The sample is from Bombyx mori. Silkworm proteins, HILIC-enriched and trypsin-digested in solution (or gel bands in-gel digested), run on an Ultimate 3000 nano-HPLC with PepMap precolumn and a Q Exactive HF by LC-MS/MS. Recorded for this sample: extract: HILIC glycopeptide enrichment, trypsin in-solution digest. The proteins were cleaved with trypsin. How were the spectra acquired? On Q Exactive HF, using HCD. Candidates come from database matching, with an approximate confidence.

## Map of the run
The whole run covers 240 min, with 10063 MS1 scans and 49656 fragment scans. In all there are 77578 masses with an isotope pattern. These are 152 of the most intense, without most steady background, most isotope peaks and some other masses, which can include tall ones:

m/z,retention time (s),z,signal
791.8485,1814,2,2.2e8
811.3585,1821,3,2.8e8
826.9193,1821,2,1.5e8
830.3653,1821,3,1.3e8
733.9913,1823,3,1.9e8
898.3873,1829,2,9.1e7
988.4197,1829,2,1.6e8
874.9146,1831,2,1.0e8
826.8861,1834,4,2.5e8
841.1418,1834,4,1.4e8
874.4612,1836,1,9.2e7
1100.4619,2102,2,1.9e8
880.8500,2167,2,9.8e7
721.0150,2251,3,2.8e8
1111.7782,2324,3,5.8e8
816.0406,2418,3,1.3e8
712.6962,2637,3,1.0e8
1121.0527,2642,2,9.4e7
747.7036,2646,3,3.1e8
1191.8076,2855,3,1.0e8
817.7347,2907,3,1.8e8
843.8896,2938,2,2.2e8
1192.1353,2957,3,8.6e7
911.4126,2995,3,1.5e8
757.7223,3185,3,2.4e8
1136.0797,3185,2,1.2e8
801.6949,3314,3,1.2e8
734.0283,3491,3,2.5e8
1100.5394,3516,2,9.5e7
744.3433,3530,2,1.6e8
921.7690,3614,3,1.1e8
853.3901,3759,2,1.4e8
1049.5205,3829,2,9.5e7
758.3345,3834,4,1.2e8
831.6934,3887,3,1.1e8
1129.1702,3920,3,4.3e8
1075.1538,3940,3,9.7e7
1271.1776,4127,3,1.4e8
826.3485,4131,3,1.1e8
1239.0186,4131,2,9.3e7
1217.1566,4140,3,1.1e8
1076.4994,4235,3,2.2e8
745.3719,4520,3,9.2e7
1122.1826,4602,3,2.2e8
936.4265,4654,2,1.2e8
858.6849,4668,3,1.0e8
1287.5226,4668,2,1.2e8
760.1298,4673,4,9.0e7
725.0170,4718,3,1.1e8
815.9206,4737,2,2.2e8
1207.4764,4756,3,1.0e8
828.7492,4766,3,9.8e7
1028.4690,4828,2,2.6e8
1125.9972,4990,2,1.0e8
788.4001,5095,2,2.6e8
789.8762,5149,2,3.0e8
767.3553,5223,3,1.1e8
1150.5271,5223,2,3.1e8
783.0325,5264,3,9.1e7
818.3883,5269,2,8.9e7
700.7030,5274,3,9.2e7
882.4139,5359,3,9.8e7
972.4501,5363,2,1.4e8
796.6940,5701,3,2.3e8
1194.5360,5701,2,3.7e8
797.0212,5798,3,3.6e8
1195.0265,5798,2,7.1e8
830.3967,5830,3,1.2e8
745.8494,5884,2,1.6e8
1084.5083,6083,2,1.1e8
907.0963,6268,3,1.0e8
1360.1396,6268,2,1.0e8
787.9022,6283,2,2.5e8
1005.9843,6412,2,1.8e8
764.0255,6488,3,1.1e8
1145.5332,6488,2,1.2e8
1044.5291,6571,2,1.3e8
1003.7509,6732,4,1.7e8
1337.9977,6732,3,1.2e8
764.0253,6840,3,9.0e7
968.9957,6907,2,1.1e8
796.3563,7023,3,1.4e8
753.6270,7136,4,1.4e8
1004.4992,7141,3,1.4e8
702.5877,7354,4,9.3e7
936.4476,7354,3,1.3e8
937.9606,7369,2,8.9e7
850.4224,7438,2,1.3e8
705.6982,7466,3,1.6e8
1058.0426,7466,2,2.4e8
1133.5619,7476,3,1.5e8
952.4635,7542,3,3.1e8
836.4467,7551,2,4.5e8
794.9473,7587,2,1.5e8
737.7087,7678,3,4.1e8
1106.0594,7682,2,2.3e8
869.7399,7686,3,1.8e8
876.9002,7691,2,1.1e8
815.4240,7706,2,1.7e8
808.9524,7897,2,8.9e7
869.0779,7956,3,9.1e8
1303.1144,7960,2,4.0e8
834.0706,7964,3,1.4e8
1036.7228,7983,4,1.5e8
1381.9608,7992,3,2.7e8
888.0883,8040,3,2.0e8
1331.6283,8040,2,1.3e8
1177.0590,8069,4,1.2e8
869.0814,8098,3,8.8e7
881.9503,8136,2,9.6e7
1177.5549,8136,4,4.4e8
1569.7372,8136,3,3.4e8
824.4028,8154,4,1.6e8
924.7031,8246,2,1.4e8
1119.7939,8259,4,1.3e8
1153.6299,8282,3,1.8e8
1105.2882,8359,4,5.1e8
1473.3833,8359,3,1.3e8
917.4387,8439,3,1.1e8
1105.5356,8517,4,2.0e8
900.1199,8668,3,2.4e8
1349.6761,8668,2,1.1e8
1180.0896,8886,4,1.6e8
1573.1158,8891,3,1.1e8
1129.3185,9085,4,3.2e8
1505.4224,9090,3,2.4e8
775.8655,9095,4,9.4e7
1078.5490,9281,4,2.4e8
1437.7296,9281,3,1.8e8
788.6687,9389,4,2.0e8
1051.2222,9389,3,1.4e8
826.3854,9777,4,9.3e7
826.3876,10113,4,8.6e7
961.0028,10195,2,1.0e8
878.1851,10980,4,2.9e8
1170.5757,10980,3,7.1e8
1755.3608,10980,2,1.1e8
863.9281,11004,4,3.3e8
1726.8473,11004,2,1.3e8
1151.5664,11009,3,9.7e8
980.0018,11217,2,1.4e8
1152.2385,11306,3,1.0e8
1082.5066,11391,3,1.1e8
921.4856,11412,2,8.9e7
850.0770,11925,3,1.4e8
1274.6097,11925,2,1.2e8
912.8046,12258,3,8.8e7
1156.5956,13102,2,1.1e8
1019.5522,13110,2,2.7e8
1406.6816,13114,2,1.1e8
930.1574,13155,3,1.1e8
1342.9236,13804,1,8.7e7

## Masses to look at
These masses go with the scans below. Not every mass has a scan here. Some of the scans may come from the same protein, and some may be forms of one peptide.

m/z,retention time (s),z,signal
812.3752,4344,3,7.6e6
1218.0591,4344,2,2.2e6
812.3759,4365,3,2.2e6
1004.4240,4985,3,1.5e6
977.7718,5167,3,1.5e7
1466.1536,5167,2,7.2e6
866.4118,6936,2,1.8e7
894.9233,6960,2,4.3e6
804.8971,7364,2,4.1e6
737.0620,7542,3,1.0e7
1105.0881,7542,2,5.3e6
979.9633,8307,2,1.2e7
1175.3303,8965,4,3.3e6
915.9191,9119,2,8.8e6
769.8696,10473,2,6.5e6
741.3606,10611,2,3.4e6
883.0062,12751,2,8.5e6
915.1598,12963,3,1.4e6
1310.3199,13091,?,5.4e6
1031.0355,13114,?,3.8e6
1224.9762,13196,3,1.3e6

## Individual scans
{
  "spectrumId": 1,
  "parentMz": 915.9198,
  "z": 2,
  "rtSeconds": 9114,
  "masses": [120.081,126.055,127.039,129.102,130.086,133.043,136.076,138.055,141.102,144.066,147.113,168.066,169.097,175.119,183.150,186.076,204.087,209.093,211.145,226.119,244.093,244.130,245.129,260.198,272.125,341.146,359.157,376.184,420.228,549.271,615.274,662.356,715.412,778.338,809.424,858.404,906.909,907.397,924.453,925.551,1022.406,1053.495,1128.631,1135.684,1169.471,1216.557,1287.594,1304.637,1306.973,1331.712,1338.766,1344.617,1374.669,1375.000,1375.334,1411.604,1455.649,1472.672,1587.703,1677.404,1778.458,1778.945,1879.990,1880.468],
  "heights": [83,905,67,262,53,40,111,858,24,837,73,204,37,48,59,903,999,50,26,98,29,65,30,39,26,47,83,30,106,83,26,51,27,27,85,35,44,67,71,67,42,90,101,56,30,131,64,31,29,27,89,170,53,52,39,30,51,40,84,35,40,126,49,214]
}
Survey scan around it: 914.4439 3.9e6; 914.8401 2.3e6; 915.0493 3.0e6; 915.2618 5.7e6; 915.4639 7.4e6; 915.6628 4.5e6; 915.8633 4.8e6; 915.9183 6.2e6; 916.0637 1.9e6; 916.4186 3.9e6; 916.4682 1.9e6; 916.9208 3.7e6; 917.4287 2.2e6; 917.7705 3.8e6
ID: DKDQGAYEDFLEC[+57.0215]LK
Estimated probability: 0.99
Fragment annotation: {"120.081": "imm F", "129.102": "y1-H2O", "130.086": "y1-NH3", "133.043": "imm C(cam)", "136.076": "imm Y", "147.113": "y1", "226.119": "b2-H2O", "244.130": "b2", "260.198": "y2", "341.146": "b3-H2O", "359.157": "b3", "420.228": "y3", "549.271": "y4", "615.274": "b6", "662.356": "y5", "778.338": "b7", "809.424": "y6", "858.404": "y14++", "906.909": "parent-H2O++", "924.453": "y7", "1022.406": "b9", "1053.495": "y8", "1169.471": "b10", "1216.557": "y9", "1287.594": "y10", "1344.617": "y11", "1411.604": "b12", "1455.649": "y12-NH3", "1472.672": "y12", "1587.703": "y13"}

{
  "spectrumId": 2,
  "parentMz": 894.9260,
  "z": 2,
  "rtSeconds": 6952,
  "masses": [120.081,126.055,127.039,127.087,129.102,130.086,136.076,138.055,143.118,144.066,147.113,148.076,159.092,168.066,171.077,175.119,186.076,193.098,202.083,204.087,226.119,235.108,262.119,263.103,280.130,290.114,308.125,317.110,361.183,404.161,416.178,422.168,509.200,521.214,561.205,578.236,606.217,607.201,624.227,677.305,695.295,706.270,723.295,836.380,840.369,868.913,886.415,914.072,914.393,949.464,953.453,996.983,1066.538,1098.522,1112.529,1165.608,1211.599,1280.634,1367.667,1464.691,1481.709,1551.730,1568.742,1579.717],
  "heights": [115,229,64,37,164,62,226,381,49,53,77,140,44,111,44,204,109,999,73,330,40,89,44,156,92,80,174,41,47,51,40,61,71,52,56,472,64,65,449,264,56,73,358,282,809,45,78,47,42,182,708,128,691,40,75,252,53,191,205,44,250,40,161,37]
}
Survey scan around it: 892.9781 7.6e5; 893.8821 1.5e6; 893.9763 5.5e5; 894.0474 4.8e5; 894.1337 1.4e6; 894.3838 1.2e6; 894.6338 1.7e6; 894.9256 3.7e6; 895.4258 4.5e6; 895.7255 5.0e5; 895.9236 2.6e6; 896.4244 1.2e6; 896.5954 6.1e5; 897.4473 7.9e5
ID: [+57.0215]-YSNSDVIIYVGC[+57.0215]GER
Estimated probability: 0.85
Other contenders: none of these 0.15
Fragment annotation: {"136.076": "imm Y", "175.119": "y1", "193.098": "a1", "202.083": "internal-SN", "280.130": "a2", "290.114": "b2-H2O", "308.125": "b2", "317.110": "internal-NSD", "361.183": "y3", "404.161": "b3-H2O", "416.178": "internal-NSDV", "422.168": "b3", "509.200": "b4", "521.214": "y4", "561.205": "y5-NH3", "578.236": "y5", "606.217": "b5-H2O", "607.201": "b5-NH3", "624.227": "b5", "677.305": "y6", "706.270": "b6-NH3", "723.295": "b6", "836.380": "b7", "840.369": "y7", "949.464": "b8", "953.453": "y8", "1066.538": "y9", "1112.529": "b9", "1165.608": "y10", "1211.599": "b10", "1280.634": "y11", "1367.667": "y12", "1464.691": "y13-NH3", "1481.709": "y13", "1568.742": "y14"}

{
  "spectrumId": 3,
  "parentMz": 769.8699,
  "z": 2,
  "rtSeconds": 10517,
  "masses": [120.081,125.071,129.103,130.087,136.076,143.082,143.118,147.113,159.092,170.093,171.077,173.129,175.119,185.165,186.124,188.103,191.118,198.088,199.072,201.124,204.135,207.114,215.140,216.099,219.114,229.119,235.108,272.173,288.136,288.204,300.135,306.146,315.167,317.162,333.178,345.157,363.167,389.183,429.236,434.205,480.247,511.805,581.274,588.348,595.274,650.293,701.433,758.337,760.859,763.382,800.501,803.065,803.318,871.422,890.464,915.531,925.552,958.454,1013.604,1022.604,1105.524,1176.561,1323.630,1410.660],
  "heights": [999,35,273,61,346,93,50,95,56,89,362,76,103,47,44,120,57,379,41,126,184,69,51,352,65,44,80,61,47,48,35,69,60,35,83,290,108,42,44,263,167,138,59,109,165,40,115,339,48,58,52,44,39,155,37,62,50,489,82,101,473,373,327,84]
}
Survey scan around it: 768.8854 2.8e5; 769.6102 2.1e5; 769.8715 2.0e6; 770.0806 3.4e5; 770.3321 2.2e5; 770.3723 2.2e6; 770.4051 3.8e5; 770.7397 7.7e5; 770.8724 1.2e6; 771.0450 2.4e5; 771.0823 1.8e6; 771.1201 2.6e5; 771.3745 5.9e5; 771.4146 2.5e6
ID: [+57.0215]-ASFAFSIYDFEGK
Estimated probability: 0.85
Other contenders: none of these 0.15
Fragment annotation: {"120.081": "imm F", "129.103": "y1-H2O", "130.087": "y1-NH3", "136.076": "imm Y", "147.113": "y1", "173.129": "internal-SI-CO", "186.124": "y2-H2O", "188.103": "a2", "191.118": "internal-FA-CO", "198.088": "b2-H2O", "201.124": "internal-SI", "204.135": "y2", "207.114": "internal-SF-CO", "216.099": "b2", "219.114": "internal-FA", "235.108": "internal-SF", "288.136": "internal-SFA-H2O", "306.146": "internal-SFA", "315.167": "y3-H2O", "333.178": "y3", "345.157": "b3-H2O", "363.167": "b3", "434.205": "b4", "480.247": "y4", "581.274": "b5", "595.274": "y5", "650.293": "b6-H2O", "758.337": "y6", "760.859": "parent-H2O++", "763.382": "b7-H2O", "871.422": "y7", "958.454": "y8", "1105.524": "y9", "1176.561": "y10", "1323.630": "y11", "1410.660": "y12"}

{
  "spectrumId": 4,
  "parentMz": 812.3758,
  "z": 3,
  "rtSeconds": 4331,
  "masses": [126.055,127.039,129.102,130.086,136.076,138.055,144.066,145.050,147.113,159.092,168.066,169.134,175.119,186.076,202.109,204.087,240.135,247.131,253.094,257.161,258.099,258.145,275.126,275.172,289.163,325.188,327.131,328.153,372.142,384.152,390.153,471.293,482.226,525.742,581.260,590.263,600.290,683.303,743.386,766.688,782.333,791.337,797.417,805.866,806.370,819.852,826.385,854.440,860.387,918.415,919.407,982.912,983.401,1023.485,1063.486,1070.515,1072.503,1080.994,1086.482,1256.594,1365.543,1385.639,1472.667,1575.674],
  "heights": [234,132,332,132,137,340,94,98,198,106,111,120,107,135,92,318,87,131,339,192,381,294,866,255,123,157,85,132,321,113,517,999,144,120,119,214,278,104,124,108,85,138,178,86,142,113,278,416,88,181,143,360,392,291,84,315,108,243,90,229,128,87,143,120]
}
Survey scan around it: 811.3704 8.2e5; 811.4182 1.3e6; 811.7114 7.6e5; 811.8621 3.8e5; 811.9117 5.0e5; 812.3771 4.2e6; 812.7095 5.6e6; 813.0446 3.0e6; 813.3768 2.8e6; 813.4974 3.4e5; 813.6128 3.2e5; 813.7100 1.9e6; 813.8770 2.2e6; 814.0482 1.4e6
ID: HHDPLPEHSEWSEGPNDPVQK
Estimated probability: 0.99
Fragment annotation: {"129.102": "y1-H2O", "130.086": "y1-NH3", "147.113": "y1", "159.092": "imm W", "247.131": "a2", "253.094": "internal-HD", "257.161": "y2-H2O", "258.145": "y2-NH3", "275.126": "b2", "275.172": "y2", "325.188": "internal-PVQ", "327.131": "internal-PND", "372.142": "b3-H2O", "384.152": "internal-GPND", "390.153": "b3", "471.293": "y4", "482.226": "b8++", "525.742": "b9++", "581.260": "b10-H2O++", "590.263": "b10++", "600.290": "b5", "683.303": "b11++", "766.688": "y20+++", "782.333": "b13-H2O++", "791.337": "b13++", "797.417": "y7", "806.370": "parent-H2O+++", "819.852": "b14++", "826.385": "b7", "854.440": "y8", "918.415": "y16++", "982.912": "b17++", "1023.485": "y18++", "1070.515": "y10", "1080.994": "y19++", "1256.594": "y11", "1385.639": "y12", "1472.667": "y13"}

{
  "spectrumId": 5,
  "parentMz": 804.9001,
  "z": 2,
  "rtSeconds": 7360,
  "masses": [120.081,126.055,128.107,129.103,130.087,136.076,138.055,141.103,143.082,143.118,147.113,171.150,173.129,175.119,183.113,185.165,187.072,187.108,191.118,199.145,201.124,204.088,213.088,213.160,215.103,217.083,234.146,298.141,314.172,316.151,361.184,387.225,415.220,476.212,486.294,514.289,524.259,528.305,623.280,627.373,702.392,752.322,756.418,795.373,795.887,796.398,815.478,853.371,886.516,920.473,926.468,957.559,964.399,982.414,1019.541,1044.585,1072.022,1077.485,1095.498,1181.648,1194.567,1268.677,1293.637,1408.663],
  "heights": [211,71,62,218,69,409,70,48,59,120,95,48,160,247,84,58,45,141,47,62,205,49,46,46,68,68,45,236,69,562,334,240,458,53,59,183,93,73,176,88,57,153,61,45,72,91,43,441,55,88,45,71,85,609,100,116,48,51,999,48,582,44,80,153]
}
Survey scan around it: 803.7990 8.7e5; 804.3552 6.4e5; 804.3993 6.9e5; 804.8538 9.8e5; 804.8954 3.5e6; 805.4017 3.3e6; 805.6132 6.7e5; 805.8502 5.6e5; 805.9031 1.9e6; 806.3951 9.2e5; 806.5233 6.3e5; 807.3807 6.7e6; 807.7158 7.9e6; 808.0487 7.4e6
ID: VTDVVLETEFDGER
Estimated probability: 0.99
Fragment annotation: {"120.081": "imm F", "171.150": "internal-VV-CO", "173.129": "a2", "175.119": "y1", "183.113": "b2-H2O", "185.165": "internal-VL-CO", "187.072": "internal-GE", "187.108": "internal-DV-CO", "199.145": "internal-VV", "201.124": "b2", "213.160": "internal-VL", "215.103": "internal-DV", "217.083": "internal-TD", "298.141": "b3-H2O", "314.172": "internal-DVV", "316.151": "b3", "361.184": "y3", "387.225": "a4", "415.220": "b4", "476.212": "y4", "486.294": "a5", "514.289": "b5", "623.280": "y5", "627.373": "b6", "752.322": "y6", "756.418": "b7", "795.887": "parent-H2O++", "853.371": "y7", "964.399": "y8-H2O", "982.414": "y8", "1077.485": "y9-H2O", "1095.498": "y9", "1194.567": "y10", "1293.637": "y11", "1408.663": "y12"}

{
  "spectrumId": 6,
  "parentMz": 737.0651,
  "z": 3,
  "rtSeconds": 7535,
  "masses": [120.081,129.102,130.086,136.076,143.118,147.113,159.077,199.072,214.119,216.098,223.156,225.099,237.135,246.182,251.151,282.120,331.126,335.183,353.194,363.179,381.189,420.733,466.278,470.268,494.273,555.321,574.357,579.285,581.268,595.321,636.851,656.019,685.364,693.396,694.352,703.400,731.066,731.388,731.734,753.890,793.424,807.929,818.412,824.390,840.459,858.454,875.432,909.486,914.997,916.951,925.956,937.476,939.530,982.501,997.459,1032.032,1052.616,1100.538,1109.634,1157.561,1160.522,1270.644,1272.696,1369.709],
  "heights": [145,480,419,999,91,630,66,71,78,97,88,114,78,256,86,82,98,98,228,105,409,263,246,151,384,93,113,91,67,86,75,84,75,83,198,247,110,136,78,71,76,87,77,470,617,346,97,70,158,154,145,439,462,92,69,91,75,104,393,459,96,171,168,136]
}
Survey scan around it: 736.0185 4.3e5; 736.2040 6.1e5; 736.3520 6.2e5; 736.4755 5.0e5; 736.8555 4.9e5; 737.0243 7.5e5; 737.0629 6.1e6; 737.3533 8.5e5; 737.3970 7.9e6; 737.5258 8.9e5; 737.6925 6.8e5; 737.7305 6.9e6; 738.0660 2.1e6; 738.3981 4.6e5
ID: VGSHITGGDLYGIVHENTLVK
Estimated probability: 0.99
Fragment annotation: {"129.102": "a2", "130.086": "y1-NH3", "136.076": "imm Y", "147.113": "y1", "159.077": "internal-TG", "216.098": "internal-NT", "223.156": "internal-HI-CO", "225.099": "internal-SH", "237.135": "internal-VH", "246.182": "y2", "251.151": "internal-HI", "282.120": "internal-GSH", "331.126": "internal-TGGD", "353.194": "a4", "363.179": "b4-H2O", "381.189": "b4", "420.733": "y7++", "466.278": "a5", "470.268": "y8++", "494.273": "b5", "555.321": "y10++", "574.357": "y5", "579.285": "b12++", "595.321": "b6", "636.851": "y11++", "656.019": "y18+++", "685.364": "b14++", "693.396": "y12++", "703.400": "y6", "731.388": "parent-NH3+++", "753.890": "b15++", "807.929": "y15++", "818.412": "b16++", "824.390": "b9", "840.459": "y7", "858.454": "y16++", "875.432": "b17++", "909.486": "a10", "914.997": "y17++", "916.951": "b18-H2O++", "925.956": "b18++", "937.476": "b10", "939.530": "y8", "982.501": "b19++", "1032.032": "b20++", "1052.616": "y9", "1100.538": "b11", "1109.634": "y10", "1157.561": "b12", "1270.644": "b13", "1272.696": "y11", "1369.709": "b14"}

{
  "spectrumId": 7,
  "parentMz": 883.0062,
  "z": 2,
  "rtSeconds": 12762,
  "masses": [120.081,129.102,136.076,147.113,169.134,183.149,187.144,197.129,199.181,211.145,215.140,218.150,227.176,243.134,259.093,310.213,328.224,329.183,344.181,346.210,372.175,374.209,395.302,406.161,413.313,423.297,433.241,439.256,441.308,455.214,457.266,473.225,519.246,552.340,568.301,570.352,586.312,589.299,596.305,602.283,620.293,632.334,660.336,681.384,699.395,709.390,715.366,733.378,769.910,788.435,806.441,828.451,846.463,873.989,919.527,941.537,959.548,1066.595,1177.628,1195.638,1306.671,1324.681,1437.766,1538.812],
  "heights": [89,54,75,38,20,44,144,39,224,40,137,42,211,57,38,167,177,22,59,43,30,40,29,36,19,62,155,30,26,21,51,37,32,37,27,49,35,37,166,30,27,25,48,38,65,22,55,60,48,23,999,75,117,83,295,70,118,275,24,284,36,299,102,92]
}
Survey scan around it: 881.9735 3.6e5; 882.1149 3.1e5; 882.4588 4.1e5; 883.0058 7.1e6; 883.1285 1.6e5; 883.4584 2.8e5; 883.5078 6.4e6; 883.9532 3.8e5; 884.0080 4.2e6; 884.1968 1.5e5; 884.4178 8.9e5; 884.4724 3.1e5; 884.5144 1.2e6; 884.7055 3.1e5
ID: LLTLEEFLPIYSQAK
Estimated probability: 0.99
Fragment annotation: {"120.081": "imm F", "129.102": "y1-H2O", "136.076": "imm Y", "147.113": "y1", "183.149": "internal-LP-CO", "187.144": "internal-LT-CO", "197.129": "internal-LT-H2O", "199.181": "a2", "211.145": "internal-LP", "215.140": "internal-LT", "218.150": "y2", "227.176": "b2", "243.134": "internal-LE", "259.093": "internal-EE", "310.213": "b3-H2O", "328.224": "b3", "329.183": "y3-NH3", "344.181": "internal-TLE", "346.210": "y3", "372.175": "internal-LEE", "374.209": "internal-PIY", "406.161": "internal-EEF", "413.313": "a4", "423.297": "b4-H2O", "433.241": "y4", "441.308": "b4", "457.266": "internal-LTLE", "473.225": "internal-TLEE", "519.246": "internal-LEEF", "552.340": "b5-H2O", "570.352": "b5", "589.299": "internal-PIYSQ", "596.305": "y5", "660.336": "internal-PIYSQA", "681.384": "b6-H2O", "699.395": "b6", "709.390": "y6", "769.910": "y13++", "788.435": "y7-H2O", "806.441": "y7", "828.451": "b7-H2O", "846.463": "b7", "873.989": "parent-H2O++", "919.527": "y8", "941.537": "b8-H2O", "959.548": "b8", "1066.595": "y9", "1177.628": "y10-H2O", "1195.638": "y10", "1306.671": "y11-H2O", "1324.681": "y11", "1437.766": "y12", "1538.812": "y13"}

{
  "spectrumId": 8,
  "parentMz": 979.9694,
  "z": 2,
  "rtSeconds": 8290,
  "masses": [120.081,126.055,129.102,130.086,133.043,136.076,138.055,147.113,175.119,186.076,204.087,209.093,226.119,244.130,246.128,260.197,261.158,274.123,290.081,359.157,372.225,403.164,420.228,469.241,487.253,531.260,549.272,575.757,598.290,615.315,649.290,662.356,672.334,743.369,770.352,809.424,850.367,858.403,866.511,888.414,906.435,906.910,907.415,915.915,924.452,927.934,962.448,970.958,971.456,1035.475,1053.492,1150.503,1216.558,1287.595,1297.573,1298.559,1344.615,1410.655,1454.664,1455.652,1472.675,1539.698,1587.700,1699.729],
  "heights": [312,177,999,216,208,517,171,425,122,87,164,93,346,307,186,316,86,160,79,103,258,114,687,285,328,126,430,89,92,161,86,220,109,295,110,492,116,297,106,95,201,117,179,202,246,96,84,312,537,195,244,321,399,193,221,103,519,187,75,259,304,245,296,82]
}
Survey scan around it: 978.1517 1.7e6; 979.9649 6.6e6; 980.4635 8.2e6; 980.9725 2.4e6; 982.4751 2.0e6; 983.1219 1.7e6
Relative to scan 1, this peptide measures about 128.10 Da heavier. Shared peaks include scan 1's y7, y8, y9, y10, y11, y12, y13 and y14++. Moved by the same mass: that scan's b2 to 372.225 (b3 here), b3 to 487.253 (b4 here), b6 to 743.369 (b7 here), b7 to 906.435 (b8 here), b9 to 1150.503 (b10 here).
ID: KDKDQGAYEDFLEC[+57.0215]LK
Estimated probability: 0.99
Fragment annotation: {"120.081": "imm F", "129.102": "y1-H2O", "130.086": "y1-NH3", "133.043": "imm C(cam)", "136.076": "imm Y", "147.113": "y1", "226.119": "b2-H2O", "244.130": "b2", "246.128": "internal-C[+57.0215]L-CO", "260.197": "y2", "261.158": "internal-FL", "274.123": "internal-C[+57.0215]L", "290.081": "internal-EC[+57.0215]", "359.157": "internal-DKD", "372.225": "b3", "403.164": "internal-LEC[+57.0215]", "420.228": "y3", "469.241": "b4-H2O", "487.253": "b4", "531.260": "y4-H2O", "549.272": "y4", "575.757": "b10++", "598.290": "b5-NH3", "615.315": "b5", "649.290": "b11++", "662.356": "y5", "672.334": "b6", "743.369": "b7", "770.352": "b13++", "809.424": "y6", "850.367": "b14++", "858.403": "y14++", "906.435": "b8", "906.910": "b15++", "907.415": "b15++ iso1", "915.915": "y15++", "924.452": "y7", "970.958": "parent-H2O++", "971.456": "parent-NH3++", "1035.475": "b9", "1053.492": "y8", "1150.503": "b10", "1216.558": "y9", "1287.595": "y10", "1297.573": "b11", "1344.615": "y11", "1410.655": "b12", "1454.664": "y12-H2O", "1455.652": "y12-NH3", "1472.675": "y12", "1539.698": "b13", "1587.700": "y13", "1699.729": "b14"}

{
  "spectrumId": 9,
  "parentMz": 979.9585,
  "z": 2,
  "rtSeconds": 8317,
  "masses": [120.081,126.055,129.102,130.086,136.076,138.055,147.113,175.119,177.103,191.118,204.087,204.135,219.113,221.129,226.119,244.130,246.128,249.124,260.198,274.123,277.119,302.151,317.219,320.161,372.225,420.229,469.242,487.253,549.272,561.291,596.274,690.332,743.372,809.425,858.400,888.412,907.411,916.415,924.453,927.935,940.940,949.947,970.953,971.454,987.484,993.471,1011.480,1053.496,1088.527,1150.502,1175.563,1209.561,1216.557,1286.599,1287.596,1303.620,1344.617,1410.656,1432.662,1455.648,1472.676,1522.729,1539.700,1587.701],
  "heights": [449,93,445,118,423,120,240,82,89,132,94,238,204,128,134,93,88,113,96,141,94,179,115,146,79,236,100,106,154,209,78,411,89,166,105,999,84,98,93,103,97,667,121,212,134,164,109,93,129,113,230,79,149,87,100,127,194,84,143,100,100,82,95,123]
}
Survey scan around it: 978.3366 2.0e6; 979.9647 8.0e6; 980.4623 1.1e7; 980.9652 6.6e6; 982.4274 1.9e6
The same precursor as scan 8 and at about the same time. The peaks in common include scan 8's y7, y8, y9, y10, y11, y12, y13 and y14++.
ID: KDKDQGAYEDFLEC[+57.0215]LK
Estimated probability: 0.99
Fragment annotation: {"120.081": "imm F", "129.102": "y1-H2O", "130.086": "y1-NH3", "136.076": "imm Y", "147.113": "y1", "226.119": "b2-H2O", "244.130": "b2", "246.128": "internal-C[+57.0215]L-CO", "260.198": "y2", "274.123": "internal-C[+57.0215]L", "372.225": "b3", "420.229": "y3", "469.242": "b4-H2O", "487.253": "b4", "549.272": "y4", "743.372": "b7", "809.425": "y6", "858.400": "y14++", "924.453": "y7", "970.953": "parent-H2O++", "971.454": "parent-NH3++", "1053.496": "y8", "1150.502": "b10", "1216.557": "y9", "1287.596": "y10", "1344.617": "y11", "1410.656": "b12", "1455.648": "y12-NH3", "1472.676": "y12", "1539.700": "b13", "1587.701": "y13"}

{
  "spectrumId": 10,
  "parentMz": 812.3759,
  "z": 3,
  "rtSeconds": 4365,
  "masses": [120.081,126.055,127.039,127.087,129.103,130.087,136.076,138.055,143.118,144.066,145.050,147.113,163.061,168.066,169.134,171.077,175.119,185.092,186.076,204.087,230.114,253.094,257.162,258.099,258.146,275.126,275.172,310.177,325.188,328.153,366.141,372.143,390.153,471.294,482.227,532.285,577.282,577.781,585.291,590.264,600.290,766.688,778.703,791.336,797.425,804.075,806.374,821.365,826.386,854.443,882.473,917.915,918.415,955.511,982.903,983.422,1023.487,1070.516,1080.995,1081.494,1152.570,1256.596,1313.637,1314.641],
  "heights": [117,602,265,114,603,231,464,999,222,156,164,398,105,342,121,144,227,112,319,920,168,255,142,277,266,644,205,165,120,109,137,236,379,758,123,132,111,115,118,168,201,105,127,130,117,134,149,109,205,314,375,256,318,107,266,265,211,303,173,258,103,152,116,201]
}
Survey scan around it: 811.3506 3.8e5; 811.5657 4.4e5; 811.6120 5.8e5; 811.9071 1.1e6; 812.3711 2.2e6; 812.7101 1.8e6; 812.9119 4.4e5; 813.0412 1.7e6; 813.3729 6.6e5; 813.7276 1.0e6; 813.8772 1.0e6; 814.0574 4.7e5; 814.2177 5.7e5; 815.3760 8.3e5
Same precursor as scan 4. Recurring here: that scan's y7, y8, y10, y11, y16++, y18++, y19++ and y20+++.
ID: HHDPLPEHSEWSEGPNDPVQK
Estimated probability: 0.99
Fragment annotation: {"129.103": "y1-H2O", "130.087": "y1-NH3", "147.113": "y1", "257.162": "y2-H2O", "258.146": "y2-NH3", "275.126": "b2", "275.172": "y2", "325.188": "internal-PVQ", "372.143": "b3-H2O", "390.153": "b3", "471.294": "y4", "482.227": "b8++", "590.264": "b10++", "600.290": "b5", "766.688": "y20+++", "791.336": "b13++", "797.425": "y7", "806.374": "parent-H2O+++", "826.386": "b7", "854.443": "y8", "918.415": "y16++", "1023.487": "y18++", "1070.516": "y10", "1080.995": "y19++", "1081.494": "y19++ iso1", "1256.596": "y11"}

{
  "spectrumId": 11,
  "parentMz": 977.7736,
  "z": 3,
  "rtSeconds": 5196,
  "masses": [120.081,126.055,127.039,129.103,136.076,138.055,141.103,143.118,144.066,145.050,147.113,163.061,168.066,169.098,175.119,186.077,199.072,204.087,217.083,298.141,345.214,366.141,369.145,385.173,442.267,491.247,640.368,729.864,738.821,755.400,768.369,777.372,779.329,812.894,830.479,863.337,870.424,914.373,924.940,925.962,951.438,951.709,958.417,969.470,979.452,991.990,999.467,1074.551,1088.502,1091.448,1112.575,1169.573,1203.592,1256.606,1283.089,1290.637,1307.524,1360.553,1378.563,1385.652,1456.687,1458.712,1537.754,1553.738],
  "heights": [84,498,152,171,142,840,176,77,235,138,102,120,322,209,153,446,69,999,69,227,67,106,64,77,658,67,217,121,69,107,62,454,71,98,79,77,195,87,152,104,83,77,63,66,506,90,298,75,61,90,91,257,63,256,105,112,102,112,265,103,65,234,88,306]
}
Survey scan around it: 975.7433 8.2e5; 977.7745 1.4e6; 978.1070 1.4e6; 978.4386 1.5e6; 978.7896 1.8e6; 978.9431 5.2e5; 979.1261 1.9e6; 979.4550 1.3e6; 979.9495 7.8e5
ID: ENSGTTGSEIDSEAPAESGLEDDPTPPTK
Estimated probability: 0.99
Fragment annotation: {"129.103": "y1-H2O", "147.113": "y1", "298.141": "internal-EAP", "345.214": "y3", "385.173": "internal-SEAP", "442.267": "y4", "640.368": "y6", "755.400": "y7", "768.369": "y15-H2O++", "777.372": "y15++", "812.894": "y16++", "863.337": "b9", "870.424": "y8", "958.417": "b10-H2O", "999.467": "y9", "1091.448": "b11", "1169.573": "y11", "1256.606": "y12", "1307.524": "b13", "1360.553": "b14-H2O", "1378.563": "b14", "1385.652": "y13", "1456.687": "y14", "1553.738": "y15"}

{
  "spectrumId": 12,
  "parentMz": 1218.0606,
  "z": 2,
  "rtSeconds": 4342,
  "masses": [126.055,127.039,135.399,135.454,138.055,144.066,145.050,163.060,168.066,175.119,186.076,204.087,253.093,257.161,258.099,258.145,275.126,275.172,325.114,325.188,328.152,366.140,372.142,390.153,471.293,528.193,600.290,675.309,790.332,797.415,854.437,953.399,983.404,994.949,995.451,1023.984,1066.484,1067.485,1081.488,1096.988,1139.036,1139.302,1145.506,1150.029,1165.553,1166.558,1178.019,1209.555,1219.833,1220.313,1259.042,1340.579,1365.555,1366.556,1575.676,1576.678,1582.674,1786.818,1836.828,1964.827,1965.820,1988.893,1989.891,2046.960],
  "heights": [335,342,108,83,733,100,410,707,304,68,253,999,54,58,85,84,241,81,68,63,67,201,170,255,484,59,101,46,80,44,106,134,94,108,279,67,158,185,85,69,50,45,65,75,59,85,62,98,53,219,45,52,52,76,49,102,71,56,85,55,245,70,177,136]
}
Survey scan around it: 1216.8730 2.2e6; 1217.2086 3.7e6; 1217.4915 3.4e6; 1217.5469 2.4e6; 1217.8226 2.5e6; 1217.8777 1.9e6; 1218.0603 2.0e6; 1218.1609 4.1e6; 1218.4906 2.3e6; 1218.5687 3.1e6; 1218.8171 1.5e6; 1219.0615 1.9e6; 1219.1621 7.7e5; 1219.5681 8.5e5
The same neutral mass as scan 10, in a different charge state and at about the same time. The peaks in common include scan 10's b2, b3, b5, y2, y4, y7 and y8.
ID: HHDPLPEHSEWSEGPNDPVQK
Estimated probability: 0.90
Fragment annotation: {"257.161": "y2-H2O", "258.145": "y2-NH3", "275.126": "b2", "275.172": "y2", "372.142": "b3-H2O", "390.153": "b3", "471.293": "y4", "600.290": "b5", "797.415": "y7", "854.437": "y8", "1964.827": "b17"}

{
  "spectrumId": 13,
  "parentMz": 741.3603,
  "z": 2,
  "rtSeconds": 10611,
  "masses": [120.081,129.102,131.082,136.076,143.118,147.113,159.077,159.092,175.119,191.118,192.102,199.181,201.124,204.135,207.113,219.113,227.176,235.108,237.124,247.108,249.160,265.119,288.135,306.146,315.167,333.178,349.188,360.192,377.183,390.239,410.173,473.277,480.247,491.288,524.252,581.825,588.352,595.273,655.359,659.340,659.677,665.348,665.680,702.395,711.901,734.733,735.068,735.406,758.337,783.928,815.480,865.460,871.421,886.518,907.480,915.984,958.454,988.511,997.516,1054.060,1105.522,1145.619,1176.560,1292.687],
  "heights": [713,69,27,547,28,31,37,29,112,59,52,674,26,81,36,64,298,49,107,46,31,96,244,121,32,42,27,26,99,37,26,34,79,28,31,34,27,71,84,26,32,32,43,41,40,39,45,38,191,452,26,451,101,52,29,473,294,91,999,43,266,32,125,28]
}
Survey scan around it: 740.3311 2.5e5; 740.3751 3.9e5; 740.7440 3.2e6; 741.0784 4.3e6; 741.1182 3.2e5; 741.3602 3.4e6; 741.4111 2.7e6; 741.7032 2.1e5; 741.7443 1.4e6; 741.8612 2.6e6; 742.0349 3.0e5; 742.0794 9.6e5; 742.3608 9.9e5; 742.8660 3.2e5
Against scan 3, the neutral mass is about 57.02 Da lighter. Shared peaks include scan 3's y3, y4, y5, y6, y7, y8, y9 and y10. Shifted by that mass: scan 3's b2 to 159.077, b3 to 306.146, b4 to 377.183, b5 to 524.252.
ID: ASFAFSIYDFEGK
Estimated probability: 0.99
Fragment annotation: {"120.081": "imm F", "129.102": "y1-H2O", "131.082": "a2", "136.076": "imm Y", "147.113": "y1", "159.077": "b2", "204.135": "y2", "288.135": "b3-H2O", "306.146": "b3", "315.167": "y3-H2O", "333.178": "y3", "349.188": "a4", "377.183": "b4", "480.247": "y4", "524.252": "b5", "595.273": "y5", "758.337": "y6", "871.421": "y7", "958.454": "y8", "1105.522": "y9", "1176.560": "y10"}

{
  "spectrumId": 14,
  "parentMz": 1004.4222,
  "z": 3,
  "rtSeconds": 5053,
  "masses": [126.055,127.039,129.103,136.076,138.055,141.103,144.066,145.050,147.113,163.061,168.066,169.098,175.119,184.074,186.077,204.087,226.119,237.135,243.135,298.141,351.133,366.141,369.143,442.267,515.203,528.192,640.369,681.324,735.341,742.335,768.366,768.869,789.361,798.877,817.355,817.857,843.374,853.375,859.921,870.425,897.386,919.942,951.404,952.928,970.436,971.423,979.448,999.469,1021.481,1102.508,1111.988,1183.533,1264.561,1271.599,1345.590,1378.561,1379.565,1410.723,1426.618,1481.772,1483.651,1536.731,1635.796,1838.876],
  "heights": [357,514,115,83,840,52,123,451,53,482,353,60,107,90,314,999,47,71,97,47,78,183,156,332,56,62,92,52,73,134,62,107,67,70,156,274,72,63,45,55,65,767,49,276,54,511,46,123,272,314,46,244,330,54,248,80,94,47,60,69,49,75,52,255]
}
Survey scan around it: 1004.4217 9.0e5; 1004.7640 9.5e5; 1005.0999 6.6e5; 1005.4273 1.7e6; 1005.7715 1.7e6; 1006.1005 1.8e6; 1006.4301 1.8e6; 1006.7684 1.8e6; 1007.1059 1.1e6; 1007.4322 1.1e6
Against scan 11, the neutral mass is about 79.95 Da heavier. Shared peaks include scan 11's b14, y1, y4, y6, y8 and y9. Shifted by that mass, divided by the ion's charge: that scan's y15++ to 817.355.
ID: ENSGTTGSEIDSEAPAES[+79.9663]GLEDDPTPPTK
Estimated probability: 0.55
Other contenders: none of these 0.45
Fragment annotation: {"129.103": "y1-H2O", "147.113": "y1", "442.267": "y4", "640.369": "y6", "768.366": "y15-H3PO4++", "768.869": "y15-H3PO4++ iso1", "817.355": "y15++", "817.857": "y15++ iso1", "870.425": "y8", "999.469": "y9", "1378.561": "b14", "1379.565": "b14 iso1"}

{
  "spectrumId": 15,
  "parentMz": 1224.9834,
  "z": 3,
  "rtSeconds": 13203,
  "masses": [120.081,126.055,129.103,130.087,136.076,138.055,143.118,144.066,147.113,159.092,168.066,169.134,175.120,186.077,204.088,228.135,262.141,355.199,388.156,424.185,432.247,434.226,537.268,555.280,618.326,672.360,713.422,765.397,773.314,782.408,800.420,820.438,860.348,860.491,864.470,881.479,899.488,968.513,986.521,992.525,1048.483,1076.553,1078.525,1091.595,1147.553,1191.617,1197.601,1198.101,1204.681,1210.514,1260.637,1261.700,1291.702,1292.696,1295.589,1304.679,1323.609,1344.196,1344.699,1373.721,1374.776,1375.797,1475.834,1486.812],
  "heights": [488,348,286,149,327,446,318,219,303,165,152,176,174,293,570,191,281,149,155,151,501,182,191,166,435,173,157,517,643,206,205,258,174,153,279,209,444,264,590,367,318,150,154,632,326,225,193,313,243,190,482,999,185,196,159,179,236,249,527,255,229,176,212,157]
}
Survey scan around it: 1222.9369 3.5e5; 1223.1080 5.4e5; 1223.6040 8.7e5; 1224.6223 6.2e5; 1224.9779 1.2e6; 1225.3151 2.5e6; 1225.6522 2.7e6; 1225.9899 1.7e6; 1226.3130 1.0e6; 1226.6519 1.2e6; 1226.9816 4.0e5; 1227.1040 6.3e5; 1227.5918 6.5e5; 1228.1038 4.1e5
ID: EGSVSIVGAVSPPGGDFSDPVTAATLGIVQVFWGLDK
Estimated probability: 0.90
Fragment annotation: {"120.081": "imm F", "129.103": "y1-H2O", "130.087": "y1-NH3", "147.113": "y1", "159.092": "imm W", "228.135": "internal-VQ", "262.141": "y2", "355.199": "internal-AVSP", "424.185": "internal-PPGGD", "432.247": "y4", "555.280": "b6-H2O", "618.326": "y5", "672.360": "b7", "765.397": "y6", "782.408": "b9-H2O", "800.420": "b9", "864.470": "y7", "881.479": "b10-H2O", "899.488": "b10", "968.513": "b11-H2O", "986.521": "b11", "992.525": "y8", "1091.595": "y9", "1204.681": "y10", "1261.700": "y11", "1344.196": "y26++", "1344.699": "y26++ iso1", "1374.776": "y12", "1475.834": "y13"}

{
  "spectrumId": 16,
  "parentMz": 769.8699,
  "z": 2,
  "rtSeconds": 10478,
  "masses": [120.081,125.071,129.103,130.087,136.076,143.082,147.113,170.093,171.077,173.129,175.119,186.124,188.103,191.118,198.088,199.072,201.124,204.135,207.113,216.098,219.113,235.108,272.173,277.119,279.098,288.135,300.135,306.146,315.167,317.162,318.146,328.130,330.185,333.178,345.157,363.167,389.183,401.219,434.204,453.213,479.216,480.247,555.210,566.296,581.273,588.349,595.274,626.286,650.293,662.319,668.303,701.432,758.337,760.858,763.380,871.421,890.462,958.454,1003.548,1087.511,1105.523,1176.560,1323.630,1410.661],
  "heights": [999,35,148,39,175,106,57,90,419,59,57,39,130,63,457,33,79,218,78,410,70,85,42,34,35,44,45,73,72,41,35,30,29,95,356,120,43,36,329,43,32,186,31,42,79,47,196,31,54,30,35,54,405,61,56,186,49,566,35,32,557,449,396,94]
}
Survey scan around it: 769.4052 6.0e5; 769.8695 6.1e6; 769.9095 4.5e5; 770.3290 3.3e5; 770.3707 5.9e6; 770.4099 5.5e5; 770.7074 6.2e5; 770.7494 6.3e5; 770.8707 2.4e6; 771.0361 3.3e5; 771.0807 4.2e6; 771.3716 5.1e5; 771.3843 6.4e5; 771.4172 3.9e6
Same precursor as scan 3. Shared peaks include that scan's y5, y6, y7, y8, y9, y10, y11 and y12.
ID: [+57.0215]-ASFAFSIYDFEGK
Estimated probability: 0.85
Other contenders: none of these 0.15
Fragment annotation: {"120.081": "imm F", "129.103": "y1-H2O", "130.087": "y1-NH3", "136.076": "imm Y", "147.113": "y1", "173.129": "internal-SI-CO", "186.124": "y2-H2O", "188.103": "a2", "191.118": "internal-FA-CO", "198.088": "b2-H2O", "201.124": "internal-SI", "204.135": "y2", "207.113": "internal-SF-CO", "216.098": "b2", "219.113": "internal-FA", "235.108": "internal-SF", "277.119": "internal-FE", "279.098": "internal-YD", "288.135": "internal-SFA-H2O", "306.146": "internal-SFA", "315.167": "y3-H2O", "333.178": "y3", "345.157": "b3-H2O", "363.167": "b3", "434.204": "b4", "453.213": "internal-SFAF", "479.216": "internal-SIYD", "480.247": "y4", "555.210": "internal-YDFE", "581.273": "b5", "595.274": "y5", "650.293": "b6-H2O", "662.319": "y11++", "668.303": "b6", "758.337": "y6", "760.858": "parent-H2O++", "763.380": "b7-H2O", "871.421": "y7", "958.454": "y8", "1087.511": "y9-H2O", "1105.523": "y9", "1176.560": "y10", "1323.630": "y11", "1410.661": "y12"}

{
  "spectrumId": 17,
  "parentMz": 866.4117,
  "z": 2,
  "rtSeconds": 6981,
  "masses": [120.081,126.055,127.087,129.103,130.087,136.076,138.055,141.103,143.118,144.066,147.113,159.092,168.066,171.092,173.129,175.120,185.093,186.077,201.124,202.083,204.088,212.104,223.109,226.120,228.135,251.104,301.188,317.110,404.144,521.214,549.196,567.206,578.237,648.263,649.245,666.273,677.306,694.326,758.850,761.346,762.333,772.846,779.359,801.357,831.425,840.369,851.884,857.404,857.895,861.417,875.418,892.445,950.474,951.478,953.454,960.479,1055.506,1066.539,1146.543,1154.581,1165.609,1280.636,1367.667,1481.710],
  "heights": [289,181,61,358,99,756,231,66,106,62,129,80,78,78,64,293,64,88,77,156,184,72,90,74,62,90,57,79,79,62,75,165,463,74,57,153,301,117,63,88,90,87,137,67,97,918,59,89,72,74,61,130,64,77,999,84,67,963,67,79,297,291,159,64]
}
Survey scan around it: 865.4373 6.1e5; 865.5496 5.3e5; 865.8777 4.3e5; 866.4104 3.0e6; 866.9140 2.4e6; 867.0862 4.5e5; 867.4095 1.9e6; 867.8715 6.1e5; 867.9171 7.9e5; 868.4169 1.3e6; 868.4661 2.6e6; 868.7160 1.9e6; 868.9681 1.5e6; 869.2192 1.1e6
Against scan 2, this peptide measures about 57.03 Da lighter. Shared peaks include scan 2's y6, y7, y8, y9, y10, y11, y12 and y13. Moved by the same mass: that scan's b2 to 251.104, b5 to 567.206, b6 to 666.273, b7 to 779.359, b8 to 892.445.
ID: YSNSDVIIYVGC[+57.0215]GER
Estimated probability: 0.99
Fragment annotation: {"136.076": "imm Y", "175.120": "y1", "202.083": "internal-SN", "223.109": "a2", "251.104": "b2", "317.110": "internal-NSD", "404.144": "internal-SNSD", "521.214": "y4", "549.196": "b5-H2O", "567.206": "b5", "578.237": "y5", "648.263": "b6-H2O", "649.245": "b6-NH3", "666.273": "b6", "677.306": "y6", "761.346": "b7-H2O", "762.333": "b7-NH3", "779.359": "b7", "840.369": "y7", "857.404": "parent-H2O++", "857.895": "parent-NH3++", "875.418": "b8-NH3", "892.445": "b8", "953.454": "y8", "1055.506": "b9", "1066.539": "y9", "1154.581": "b10", "1165.609": "y10", "1280.636": "y11", "1367.667": "y12", "1481.710": "y13"}

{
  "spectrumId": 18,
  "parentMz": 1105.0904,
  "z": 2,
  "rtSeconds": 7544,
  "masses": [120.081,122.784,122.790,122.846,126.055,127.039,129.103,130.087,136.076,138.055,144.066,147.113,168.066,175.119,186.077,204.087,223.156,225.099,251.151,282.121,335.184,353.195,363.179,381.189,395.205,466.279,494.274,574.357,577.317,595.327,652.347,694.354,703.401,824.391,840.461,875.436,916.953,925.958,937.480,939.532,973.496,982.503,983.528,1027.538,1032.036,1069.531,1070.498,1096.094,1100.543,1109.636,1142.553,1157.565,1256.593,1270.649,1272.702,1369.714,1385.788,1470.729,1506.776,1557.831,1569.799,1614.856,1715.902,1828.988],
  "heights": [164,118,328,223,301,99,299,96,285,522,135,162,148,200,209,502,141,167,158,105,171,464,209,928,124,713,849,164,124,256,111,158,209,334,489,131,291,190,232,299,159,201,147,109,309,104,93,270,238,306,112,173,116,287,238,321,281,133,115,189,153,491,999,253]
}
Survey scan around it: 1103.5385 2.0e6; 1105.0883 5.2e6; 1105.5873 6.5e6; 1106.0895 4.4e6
The same neutral mass as scan 6, at another charge and at about the same time. Shared peaks include scan 6's b20++, y1, y5, y6, y7, y8, y10 and y11.
ID: VGSHITGGDLYGIVHENTLVK
Estimated probability: 0.99
Fragment annotation: {"129.103": "a2", "130.087": "y1-NH3", "136.076": "imm Y", "147.113": "y1", "223.156": "internal-HI-CO", "225.099": "internal-SH", "251.151": "internal-HI", "282.121": "internal-GSH", "353.195": "a4", "363.179": "b4-H2O", "381.189": "b4", "395.205": "internal-GSHI", "466.279": "a5", "494.274": "b5", "574.357": "y5", "577.317": "b6-H2O", "595.327": "b6", "652.347": "b7", "703.401": "y6", "824.391": "b9", "840.461": "y7", "875.436": "b17++", "916.953": "b18-H2O++", "925.958": "b18++", "937.480": "b10", "939.532": "y8", "973.496": "b19-H2O++", "982.503": "b19++", "983.528": "y18++", "1032.036": "b20++", "1096.094": "parent-H2O++", "1100.543": "b11", "1109.636": "y10", "1157.565": "b12", "1270.649": "b13", "1272.702": "y11", "1369.714": "b14", "1385.788": "y12", "1506.776": "b15", "1557.831": "y14", "1614.856": "y15", "1715.902": "y16", "1828.988": "y17"}

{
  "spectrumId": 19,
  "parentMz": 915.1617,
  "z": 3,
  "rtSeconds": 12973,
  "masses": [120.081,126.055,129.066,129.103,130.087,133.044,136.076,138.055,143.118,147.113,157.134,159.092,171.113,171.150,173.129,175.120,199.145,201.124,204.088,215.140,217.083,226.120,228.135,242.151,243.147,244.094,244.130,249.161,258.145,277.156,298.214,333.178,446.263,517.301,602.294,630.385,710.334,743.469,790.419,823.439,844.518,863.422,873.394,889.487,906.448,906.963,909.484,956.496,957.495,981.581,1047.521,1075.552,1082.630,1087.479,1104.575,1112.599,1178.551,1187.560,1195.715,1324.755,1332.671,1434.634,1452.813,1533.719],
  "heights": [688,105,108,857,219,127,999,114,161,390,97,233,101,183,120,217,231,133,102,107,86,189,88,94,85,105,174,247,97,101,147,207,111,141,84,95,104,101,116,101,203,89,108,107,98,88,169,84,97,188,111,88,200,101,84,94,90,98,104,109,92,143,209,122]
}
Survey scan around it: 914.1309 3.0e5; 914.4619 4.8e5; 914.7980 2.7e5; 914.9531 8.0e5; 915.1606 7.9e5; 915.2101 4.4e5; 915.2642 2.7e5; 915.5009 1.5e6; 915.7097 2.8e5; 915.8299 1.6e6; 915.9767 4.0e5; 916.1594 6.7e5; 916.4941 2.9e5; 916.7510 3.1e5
ID: LYDKNENGLMLGAELTHTLLALGEK
Estimated probability: 0.99
Fragment annotation: {"129.103": "y1-H2O", "130.087": "y1-NH3", "136.076": "imm Y", "147.113": "y1", "242.151": "internal-LGA", "249.161": "a2", "258.145": "y2-H2O", "277.156": "b2", "298.214": "internal-LLA", "333.178": "y3", "446.263": "y4", "517.301": "y5", "630.385": "y6", "743.469": "y7", "844.518": "y8", "909.484": "parent-NH3+++", "981.581": "y9", "1047.521": "b9", "1082.630": "y10", "1112.599": "y21++", "1178.551": "b10", "1195.715": "y11", "1324.755": "y12", "1452.813": "y14"}

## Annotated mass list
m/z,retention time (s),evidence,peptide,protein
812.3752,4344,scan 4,HHDPLPEHSEWSEGPNDPVQK,Ribosome-binding protein 1 (A0A8R2DL96)
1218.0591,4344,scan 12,HHDPLPEHSEWSEGPNDPVQK,Ribosome-binding protein 1 (A0A8R2DL96)
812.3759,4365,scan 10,HHDPLPEHSEWSEGPNDPVQK,Ribosome-binding protein 1 (A0A8R2DL96)
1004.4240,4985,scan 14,ENSGTTGSEIDSEAPAES[+79.9663]GLEDDPTPPTK (uncertain),"Ribosome-binding protein 1 (A0A8R2DL96), if the peptide is right"
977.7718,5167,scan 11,ENSGTTGSEIDSEAPAESGLEDDPTPPTK,Ribosome-binding protein 1 (A0A8R2DL96)
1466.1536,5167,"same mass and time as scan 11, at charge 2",ENSGTTGSEIDSEAPAESGLEDDPTPPTK,Ribosome-binding protein 1 (A0A8R2DL96)
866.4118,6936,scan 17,YSNSDVIIYVGC[+57.0215]GER,H(+)-transporting two-sector ATPase (A1E9B3)
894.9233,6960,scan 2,[+57.0215]-YSNSDVIIYVGC[+57.0215]GER,H(+)-transporting two-sector ATPase (A1E9B3)
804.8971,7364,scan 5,VTDVVLETEFDGER,H(+)-transporting two-sector ATPase (A1E9B3)
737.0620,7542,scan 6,VGSHITGGDLYGIVHENTLVK,H(+)-transporting two-sector ATPase (A1E9B3)
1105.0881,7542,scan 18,VGSHITGGDLYGIVHENTLVK,H(+)-transporting two-sector ATPase (A1E9B3)
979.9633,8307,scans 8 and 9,KDKDQGAYEDFLEC[+57.0215]LK,Myosin light chain alkali (A0A8R2QXX4)
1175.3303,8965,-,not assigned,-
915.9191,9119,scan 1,DKDQGAYEDFLEC[+57.0215]LK,Myosin light chain alkali (A0A8R2QXX4)
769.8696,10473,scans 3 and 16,[+57.0215]-ASFAFSIYDFEGK,Myosin light chain alkali (A0A8R2QXX4)
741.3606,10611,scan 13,ASFAFSIYDFEGK,Myosin light chain alkali (A0A8R2QXX4)
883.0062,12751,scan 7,LLTLEEFLPIYSQAK,Myosin light chain alkali (A0A8R2QXX4)
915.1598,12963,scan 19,LYDKNENGLMLGAELTHTLLALGEK,Myosin light chain alkali (A0A8R2QXX4)
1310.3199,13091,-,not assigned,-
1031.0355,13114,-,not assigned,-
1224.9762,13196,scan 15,EGSVSIVGAVSPPGGDFSDPVTAATLGIVQVFWGLDK,H(+)-transporting two-sector ATPase (A1E9B3)

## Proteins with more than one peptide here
- Scans 1, 3, 7, 8, 9, 13, 16 and 19: 5 peptides of Myosin light chain alkali (A0A8R2QXX4). These scans cover residues 12-24 and 61-116 of its 172 residues.
- Scans 2, 5, 6, 15, 17 and 18: 4 peptides of H(+)-transporting two-sector ATPase (100037424, A1E9B3). These scans cover residues 143-163, 187-200, 266-280 and 401-437 of its 617 residues.
- Scans 4, 10, 11 and 12: 2 peptides of Ribosome-binding protein 1 (A0A8R2DL96). These scans cover residues 76-104 and 346-366 of its 913 residues. Scan 14 may belong here too.